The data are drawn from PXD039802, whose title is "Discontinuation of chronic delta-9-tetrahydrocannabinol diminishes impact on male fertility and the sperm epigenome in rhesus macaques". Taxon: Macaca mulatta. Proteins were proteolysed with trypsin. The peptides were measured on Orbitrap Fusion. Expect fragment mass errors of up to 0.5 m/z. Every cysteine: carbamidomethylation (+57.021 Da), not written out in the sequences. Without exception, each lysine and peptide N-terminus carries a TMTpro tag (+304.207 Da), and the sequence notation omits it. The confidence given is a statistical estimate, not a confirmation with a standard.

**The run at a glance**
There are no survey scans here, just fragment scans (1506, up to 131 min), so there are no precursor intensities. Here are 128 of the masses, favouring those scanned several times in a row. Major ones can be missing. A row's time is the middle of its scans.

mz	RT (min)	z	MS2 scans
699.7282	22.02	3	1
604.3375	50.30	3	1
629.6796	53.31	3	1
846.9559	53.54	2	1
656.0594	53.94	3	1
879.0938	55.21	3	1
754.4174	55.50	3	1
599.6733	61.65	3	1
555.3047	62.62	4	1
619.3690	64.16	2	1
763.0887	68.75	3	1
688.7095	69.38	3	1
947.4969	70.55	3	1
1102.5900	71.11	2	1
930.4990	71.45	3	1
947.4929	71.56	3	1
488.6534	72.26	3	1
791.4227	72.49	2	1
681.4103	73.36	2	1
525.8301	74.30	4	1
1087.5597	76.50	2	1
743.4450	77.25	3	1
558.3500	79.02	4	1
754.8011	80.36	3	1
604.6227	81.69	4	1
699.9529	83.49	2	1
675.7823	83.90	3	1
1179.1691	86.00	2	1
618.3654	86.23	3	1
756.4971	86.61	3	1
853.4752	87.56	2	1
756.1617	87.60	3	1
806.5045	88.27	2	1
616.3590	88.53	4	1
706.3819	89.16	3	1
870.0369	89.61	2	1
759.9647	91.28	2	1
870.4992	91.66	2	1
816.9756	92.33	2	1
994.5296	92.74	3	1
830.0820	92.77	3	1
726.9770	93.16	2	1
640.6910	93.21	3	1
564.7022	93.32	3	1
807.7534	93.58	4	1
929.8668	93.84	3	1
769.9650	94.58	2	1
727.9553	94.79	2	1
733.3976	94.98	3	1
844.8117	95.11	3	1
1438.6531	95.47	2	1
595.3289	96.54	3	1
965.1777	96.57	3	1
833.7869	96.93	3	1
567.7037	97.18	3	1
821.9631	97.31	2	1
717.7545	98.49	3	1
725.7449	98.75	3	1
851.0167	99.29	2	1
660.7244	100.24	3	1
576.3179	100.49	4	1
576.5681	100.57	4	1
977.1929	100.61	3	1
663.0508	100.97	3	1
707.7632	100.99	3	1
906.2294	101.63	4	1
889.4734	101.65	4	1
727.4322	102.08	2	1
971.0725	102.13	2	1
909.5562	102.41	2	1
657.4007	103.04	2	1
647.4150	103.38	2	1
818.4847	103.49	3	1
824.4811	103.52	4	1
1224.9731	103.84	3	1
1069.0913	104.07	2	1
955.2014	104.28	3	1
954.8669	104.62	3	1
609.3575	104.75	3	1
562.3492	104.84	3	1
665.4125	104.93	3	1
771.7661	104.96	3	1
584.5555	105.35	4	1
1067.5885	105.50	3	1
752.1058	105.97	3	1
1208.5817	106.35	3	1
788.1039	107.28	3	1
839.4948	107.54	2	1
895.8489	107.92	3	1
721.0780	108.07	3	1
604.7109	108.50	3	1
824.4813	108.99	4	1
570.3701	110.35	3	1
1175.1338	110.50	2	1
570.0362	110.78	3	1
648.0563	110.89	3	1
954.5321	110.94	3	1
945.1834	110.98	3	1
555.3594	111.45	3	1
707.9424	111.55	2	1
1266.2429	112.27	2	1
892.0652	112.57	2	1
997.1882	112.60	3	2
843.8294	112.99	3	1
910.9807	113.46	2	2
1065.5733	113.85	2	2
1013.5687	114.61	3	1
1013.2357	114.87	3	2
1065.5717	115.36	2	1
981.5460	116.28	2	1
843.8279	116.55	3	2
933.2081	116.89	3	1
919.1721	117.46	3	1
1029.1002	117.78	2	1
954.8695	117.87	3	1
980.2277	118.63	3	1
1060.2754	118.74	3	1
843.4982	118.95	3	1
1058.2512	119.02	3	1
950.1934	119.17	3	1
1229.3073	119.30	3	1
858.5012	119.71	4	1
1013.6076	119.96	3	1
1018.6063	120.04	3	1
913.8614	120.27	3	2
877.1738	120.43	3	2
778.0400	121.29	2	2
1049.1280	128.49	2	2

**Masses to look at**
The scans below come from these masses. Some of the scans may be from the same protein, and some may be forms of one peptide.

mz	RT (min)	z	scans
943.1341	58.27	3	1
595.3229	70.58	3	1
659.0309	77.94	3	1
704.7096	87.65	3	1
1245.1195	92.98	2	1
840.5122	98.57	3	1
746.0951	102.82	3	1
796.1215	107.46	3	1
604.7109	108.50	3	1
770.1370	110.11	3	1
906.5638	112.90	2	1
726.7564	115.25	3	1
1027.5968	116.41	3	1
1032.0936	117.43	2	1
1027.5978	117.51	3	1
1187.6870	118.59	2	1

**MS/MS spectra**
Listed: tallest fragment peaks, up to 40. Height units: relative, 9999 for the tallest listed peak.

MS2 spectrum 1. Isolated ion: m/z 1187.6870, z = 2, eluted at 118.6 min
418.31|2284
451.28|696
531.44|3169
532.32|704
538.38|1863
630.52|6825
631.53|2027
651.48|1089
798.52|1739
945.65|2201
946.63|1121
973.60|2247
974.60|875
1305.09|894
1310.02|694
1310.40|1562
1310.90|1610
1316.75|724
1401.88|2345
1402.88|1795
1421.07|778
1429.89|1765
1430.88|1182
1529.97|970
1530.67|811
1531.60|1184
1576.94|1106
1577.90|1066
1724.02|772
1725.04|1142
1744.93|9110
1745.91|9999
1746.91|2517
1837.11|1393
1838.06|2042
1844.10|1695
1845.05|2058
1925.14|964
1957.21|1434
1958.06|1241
Call: IIVPMDTQNIFFISK - 0.99
Labelled peaks:
451.28 y1
538.38 y2
651.48 y3
798.52 y4
945.65 y5
1401.88 y9
1744.93 y12
1844.10 y13
1957.21 y14
418.31 b1
531.44 b2
630.52 b3
973.60 b6
1316.75 b9
1429.89 b10
1576.94 b11
1724.02 b12
1837.11 b13
532.32 b2 13C
631.53 b3 13C
946.63 y5 13C
974.60 b6 13C
1402.88 y9 13C
1430.88 b10 13C
1577.90 b11 13C
1745.91 y12 13C
1845.05 y13 13C
1958.06 y14 13C

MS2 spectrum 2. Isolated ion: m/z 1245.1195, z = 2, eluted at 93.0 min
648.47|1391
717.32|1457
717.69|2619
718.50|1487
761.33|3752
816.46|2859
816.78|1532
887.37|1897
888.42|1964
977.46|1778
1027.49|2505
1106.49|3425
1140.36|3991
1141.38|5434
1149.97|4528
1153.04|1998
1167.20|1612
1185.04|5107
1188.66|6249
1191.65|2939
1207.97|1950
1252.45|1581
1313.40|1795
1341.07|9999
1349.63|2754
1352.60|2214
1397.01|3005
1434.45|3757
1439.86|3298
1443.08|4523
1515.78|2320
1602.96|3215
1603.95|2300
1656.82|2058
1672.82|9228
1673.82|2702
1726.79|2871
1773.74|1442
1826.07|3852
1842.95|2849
Call: unidentified

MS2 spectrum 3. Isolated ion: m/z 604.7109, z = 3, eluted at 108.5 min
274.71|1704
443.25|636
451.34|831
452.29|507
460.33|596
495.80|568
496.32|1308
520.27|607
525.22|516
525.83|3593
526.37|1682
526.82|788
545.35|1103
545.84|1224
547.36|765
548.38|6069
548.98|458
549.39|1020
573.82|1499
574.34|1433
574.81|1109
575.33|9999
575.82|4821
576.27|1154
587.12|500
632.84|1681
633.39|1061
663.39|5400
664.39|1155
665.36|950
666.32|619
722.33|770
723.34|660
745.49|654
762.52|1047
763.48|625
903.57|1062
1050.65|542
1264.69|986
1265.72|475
Call: ITLLSAFVDPK - 0.99
Labelled peaks:
451.34 y1
548.38 y2
274.71 y2 2+
663.39 y3
762.52 y4
903.57 b6
1050.65 b7
525.83 b7 2+
575.33 b8 2+
1264.69 b9
632.84 b9 2+
525.22 y7-H2O 2+
443.25 b6-H2O 2+
664.39 y3 13C
763.48 y4 13C
1265.72 b9 13C

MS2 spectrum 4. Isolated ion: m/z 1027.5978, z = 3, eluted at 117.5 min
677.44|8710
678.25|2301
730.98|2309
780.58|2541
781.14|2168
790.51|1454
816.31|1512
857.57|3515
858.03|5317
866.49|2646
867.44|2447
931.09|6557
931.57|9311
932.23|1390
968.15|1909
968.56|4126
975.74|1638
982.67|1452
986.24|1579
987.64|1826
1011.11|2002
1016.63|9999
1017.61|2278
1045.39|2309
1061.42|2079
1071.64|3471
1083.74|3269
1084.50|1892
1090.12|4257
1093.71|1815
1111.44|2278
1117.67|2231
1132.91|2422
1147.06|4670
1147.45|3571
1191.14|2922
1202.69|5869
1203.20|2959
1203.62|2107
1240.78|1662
Call: DKPMGPLLVATFWPELPEK - 0.99
Labelled peaks:
677.44 y3
790.51 y4
1016.63 y6
1202.69 y7
730.98 b8 2+
780.58 b9 2+
816.31 b10 2+
866.49 b11 2+
678.25 y3 13C
1017.61 y6 13C

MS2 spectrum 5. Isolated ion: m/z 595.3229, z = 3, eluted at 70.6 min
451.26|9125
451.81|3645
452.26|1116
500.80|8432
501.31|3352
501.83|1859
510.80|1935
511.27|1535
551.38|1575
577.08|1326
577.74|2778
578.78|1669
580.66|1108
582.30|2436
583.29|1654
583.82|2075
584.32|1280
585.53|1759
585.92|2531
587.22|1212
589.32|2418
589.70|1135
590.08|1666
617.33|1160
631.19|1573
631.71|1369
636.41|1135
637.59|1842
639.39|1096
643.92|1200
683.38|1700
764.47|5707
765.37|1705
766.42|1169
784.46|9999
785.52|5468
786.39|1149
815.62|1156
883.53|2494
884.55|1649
Call: MSLQHVTTPYFR - 0.99
Labelled peaks:
582.30 y4
683.38 y5
784.46 y6
510.80 y8 2+
636.41 b3
764.47 b4
451.26 b5 2+
500.80 b6 2+
551.38 b7 2+
883.53 y7 or b5-H2O
589.70 precursor-H2O 3+
765.37 b4 13C
785.52 y6 13C

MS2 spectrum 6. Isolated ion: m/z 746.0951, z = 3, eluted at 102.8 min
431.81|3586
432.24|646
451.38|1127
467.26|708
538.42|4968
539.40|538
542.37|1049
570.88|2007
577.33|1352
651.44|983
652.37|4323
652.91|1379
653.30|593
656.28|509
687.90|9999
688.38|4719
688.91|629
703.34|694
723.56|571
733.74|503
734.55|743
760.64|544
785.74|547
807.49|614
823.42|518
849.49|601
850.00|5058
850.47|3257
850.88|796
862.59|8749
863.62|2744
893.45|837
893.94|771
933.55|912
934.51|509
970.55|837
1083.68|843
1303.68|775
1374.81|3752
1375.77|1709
Call: FLGSGGFIGYAPNLSK - 0.99
Labelled peaks:
451.38 y1
538.42 y2
651.44 y3
862.59 y5
431.81 y5 2+
933.55 y6
467.26 y6 2+
577.33 y8 2+
823.42 b6
970.55 b7
1083.68 b8
542.37 b8 2+
570.88 b9 2+
1303.68 b10
652.37 b10 2+
1374.81 b11
687.90 b11 2+
850.00 b14 2+
893.45 b15 2+ or y15 2+
539.40 y2 13C
863.62 y5 13C
934.51 y6 13C
1375.77 b11 13C

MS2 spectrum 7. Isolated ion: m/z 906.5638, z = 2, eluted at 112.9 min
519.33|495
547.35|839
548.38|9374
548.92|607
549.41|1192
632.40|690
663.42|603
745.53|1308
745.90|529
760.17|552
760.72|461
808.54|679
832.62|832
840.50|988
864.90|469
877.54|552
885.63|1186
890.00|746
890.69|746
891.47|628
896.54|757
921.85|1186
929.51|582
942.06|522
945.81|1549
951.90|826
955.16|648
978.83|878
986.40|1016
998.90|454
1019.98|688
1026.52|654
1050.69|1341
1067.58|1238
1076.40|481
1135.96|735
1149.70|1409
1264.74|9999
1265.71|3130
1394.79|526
Same neutral mass as scan 3, in a different charge state, but 4 min later. Recurring here: that scan's b7, b9, y2 and y3.
Call: ITLLSAFVDPK - 0.99
Labelled peaks:
548.38 y2
663.42 y3
1067.58 y7
1394.79 y10
519.33 b2
632.40 b3
745.53 b4
832.62 b5
1050.69 b7
1149.70 b8
1264.74 b9
885.63 b6-H2O
1265.71 b9 13C

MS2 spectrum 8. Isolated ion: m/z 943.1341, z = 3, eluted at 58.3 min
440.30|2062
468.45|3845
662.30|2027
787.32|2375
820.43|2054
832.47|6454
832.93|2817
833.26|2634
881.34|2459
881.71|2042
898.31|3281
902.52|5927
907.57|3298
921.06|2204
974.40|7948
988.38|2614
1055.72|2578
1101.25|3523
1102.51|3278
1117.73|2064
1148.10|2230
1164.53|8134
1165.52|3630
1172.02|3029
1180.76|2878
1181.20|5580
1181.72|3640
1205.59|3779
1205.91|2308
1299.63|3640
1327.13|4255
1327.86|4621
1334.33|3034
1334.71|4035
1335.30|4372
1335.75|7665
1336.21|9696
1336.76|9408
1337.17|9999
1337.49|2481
Call: YPNCPLDKENPTQEDQDR - 0.90
Labelled peaks:
662.30 y5
988.38 y8
1102.51 y9
832.47 y11 2+
1180.76 y17 2+
468.45 b1
1164.53 b7
1148.10 b14 2+
1205.59 b15 2+
1327.13 b17 2+
440.30 a1
881.34 y12-H2O 2+ or y12-NH3 2+
1165.52 b7 13C

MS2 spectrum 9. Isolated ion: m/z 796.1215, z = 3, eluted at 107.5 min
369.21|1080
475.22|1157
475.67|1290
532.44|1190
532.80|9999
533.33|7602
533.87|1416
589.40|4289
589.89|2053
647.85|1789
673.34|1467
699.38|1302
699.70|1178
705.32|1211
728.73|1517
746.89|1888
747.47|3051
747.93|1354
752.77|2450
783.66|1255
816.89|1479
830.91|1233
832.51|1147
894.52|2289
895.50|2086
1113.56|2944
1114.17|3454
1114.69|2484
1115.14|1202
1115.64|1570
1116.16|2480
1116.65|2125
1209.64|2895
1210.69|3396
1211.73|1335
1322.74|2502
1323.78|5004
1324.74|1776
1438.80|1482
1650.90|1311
Call: KPDDLPAFPLFSAFGR - 0.90
Labelled peaks:
894.52 y8
1209.64 y11
1322.74 y12
369.21 b1 2+
475.67 b3 2+
532.80 b4 2+
589.40 b5 2+
673.34 b7 2+
746.89 b8 2+

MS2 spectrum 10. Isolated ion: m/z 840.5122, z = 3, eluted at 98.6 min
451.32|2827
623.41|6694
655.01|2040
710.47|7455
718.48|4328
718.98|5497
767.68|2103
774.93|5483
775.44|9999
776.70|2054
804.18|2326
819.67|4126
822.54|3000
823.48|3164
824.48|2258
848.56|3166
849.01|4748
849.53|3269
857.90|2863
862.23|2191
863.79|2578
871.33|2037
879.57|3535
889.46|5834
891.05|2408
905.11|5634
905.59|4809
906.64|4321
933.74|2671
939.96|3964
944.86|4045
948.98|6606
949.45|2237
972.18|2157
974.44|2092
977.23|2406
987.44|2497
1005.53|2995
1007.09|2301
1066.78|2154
Call: no reliable match

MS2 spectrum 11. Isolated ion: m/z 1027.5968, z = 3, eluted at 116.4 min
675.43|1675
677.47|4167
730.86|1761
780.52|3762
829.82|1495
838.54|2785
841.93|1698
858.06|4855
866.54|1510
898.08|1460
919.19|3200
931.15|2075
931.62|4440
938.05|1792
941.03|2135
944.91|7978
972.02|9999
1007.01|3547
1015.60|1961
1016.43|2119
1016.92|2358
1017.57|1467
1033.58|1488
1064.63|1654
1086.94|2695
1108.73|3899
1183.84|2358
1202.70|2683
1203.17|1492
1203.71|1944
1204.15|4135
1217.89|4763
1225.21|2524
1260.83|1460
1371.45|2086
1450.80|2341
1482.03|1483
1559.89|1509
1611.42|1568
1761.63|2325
Same precursor as scan 4. Recurring here: scan 4's b8 2+, b9 2+, b11 2+, y3, y6 and y7.
Call: DKPMGPLLVATFWPELPEK - 0.90
Labelled peaks:
677.47 y3
1016.43 y6
1202.70 y7
675.43 y8 2+
1450.80 y9
730.86 b8 2+
1559.89 b9
780.52 b9 2+
866.54 b11 2+
1033.58 b13 2+
1203.17 b16 2+
931.15 b12-H2O 2+

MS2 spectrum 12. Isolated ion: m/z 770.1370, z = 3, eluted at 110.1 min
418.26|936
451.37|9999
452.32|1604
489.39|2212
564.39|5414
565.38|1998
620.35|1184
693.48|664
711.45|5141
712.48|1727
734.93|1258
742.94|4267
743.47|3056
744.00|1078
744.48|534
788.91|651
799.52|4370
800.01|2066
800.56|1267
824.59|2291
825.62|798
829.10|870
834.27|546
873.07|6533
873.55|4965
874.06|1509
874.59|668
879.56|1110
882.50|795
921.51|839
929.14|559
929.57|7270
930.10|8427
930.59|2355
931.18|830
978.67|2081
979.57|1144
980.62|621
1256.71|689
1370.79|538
Call: IAPPPVVSSGQFLFIK - 0.99
Labelled peaks:
451.37 y1
564.39 y2
711.45 y3
824.59 y4
418.26 b1
489.39 b2
879.56 b6
978.67 b7
742.94 b12 2+
799.52 b13 2+
873.07 b14 2+
929.57 b15 2+
693.48 y3-H2O
452.32 y1 13C
565.38 y2 13C
712.48 y3 13C
825.62 y4 13C
979.57 b7 13C

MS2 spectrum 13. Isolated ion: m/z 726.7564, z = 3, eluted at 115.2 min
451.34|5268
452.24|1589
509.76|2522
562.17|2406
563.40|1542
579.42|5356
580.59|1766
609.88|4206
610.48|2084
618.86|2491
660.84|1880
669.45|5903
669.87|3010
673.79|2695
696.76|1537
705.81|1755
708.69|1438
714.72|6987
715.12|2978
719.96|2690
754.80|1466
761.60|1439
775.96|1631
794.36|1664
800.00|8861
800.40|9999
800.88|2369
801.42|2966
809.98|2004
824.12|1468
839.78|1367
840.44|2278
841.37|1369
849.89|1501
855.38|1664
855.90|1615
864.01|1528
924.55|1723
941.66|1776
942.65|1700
Call: LVAEFTASLTNFQK at M+1 - 0.90
Labelled peaks:
451.34 y1
579.42 y2
840.44 y4
941.66 y5
618.86 b9 2+
669.45 b10 2+
800.40 b12 2+
864.01 b13 2+
924.55 y5-NH3
609.88 b9-H2O 2+
452.24 y1 13C
580.59 y2 13C
841.37 y4 13C

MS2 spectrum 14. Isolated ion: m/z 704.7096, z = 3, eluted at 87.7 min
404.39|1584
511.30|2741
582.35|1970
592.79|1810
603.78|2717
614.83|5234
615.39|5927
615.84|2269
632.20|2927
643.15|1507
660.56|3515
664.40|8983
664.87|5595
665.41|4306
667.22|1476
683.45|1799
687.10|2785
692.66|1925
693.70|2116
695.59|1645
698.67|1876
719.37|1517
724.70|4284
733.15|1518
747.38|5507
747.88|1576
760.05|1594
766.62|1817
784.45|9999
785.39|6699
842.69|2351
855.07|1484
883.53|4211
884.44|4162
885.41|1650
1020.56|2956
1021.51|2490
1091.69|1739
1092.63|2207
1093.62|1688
Call: VPMMSLQHVTTPYFR at M+1 - 0.85
Labelled peaks:
582.35 y4
683.45 y5
784.45 y6
883.53 y7
1020.56 y8
404.39 b1
1091.69 b7
614.83 b8 2+
664.40 b9 2+
698.67 precursor-H2O 3+

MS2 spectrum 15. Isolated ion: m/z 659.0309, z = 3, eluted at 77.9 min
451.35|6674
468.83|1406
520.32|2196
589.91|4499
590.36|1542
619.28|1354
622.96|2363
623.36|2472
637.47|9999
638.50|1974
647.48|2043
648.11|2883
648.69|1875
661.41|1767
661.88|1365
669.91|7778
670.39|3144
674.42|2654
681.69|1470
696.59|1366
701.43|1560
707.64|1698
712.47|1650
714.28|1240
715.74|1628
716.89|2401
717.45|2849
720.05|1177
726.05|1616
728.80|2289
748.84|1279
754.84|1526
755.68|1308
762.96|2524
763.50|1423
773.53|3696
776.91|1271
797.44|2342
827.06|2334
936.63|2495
Call: AGLQVYNQCWK - 0.99
Labelled peaks:
451.35 y1
637.47 y2
797.44 y3
520.32 y5 2+
674.42 b4
773.53 b5
936.63 b6
468.83 b6 2+
589.91 b8 2+
669.91 b9 2+
762.96 b10 2+
638.50 y2 13C

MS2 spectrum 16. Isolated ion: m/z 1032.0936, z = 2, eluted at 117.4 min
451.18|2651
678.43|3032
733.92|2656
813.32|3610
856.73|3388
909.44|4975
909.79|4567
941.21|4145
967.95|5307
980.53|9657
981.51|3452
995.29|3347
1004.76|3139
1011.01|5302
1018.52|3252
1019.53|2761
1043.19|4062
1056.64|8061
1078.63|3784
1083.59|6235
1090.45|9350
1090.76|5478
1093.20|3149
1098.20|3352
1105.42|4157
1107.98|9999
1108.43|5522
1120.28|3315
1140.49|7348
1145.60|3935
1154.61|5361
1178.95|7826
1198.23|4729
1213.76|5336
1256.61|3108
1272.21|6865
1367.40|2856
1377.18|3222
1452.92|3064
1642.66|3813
Call: FLLEYIAPMTEK - 0.99
Labelled peaks:
451.18 y1
909.44 y5
980.53 y6
1256.61 y8
678.43 b3
1083.59 b6
1154.61 b7
981.51 y6 13C

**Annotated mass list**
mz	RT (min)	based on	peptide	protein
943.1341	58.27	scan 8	YPNCPLDKENPTQEDQDR	SERPINA3
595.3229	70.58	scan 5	MSLQHVTTPYFR	SERPINA3
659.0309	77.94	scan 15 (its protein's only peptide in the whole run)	AGLQVYNQCWK	C14H11orf91 (rests on one peptide)
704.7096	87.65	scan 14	VPMMSLQHVTTPYFR at M+1	SERPINA3
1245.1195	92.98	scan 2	not assigned	-
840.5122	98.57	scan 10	not assigned	-
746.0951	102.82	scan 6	FLGSGGFIGYAPNLSK	Procollagen-lysine,2-oxoglutarate 5-dioxygenase 1 (G7MGW2)
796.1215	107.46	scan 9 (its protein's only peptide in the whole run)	KPDDLPAFPLFSAFGR	SLC44A2 (rests on one peptide)
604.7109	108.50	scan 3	ITLLSAFVDPK	SERPINA3
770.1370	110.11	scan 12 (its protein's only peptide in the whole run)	IAPPPVVSSGQFLFIK	NRP1 (rests on one peptide)
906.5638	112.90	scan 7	ITLLSAFVDPK	SERPINA3
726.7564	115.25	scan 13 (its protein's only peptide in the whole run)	LVAEFTASLTNFQK at M+1	STX7 (rests on one peptide)
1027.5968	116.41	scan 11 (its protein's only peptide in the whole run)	DKPMGPLLVATFWPELPEK	MMP2 (rests on one peptide)
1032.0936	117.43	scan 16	FLLEYIAPMTEK	Procollagen-lysine,2-oxoglutarate 5-dioxygenase 1 (G7MGW2)
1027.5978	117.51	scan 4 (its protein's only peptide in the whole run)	DKPMGPLLVATFWPELPEK	MMP2 (rests on one peptide)
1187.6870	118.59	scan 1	IIVPMDTQNIFFISK	SERPINA3

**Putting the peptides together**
- Scans 1, 3, 5, 7, 8 and 14: 5 peptides of Serpin family A member 3 (SERPINA3, F6SL92). These scans cover residues 24-41, 241-255, 380-390 and 402-416 of its 423 residues.
- Scans 6 and 16: 2 peptides of Procollagen-lysine,2-oxoglutarate 5-dioxygenase 1 (EGK_00241, G7MGW2). These scans cover residues 271-286 and 770-781 of its 882 residues.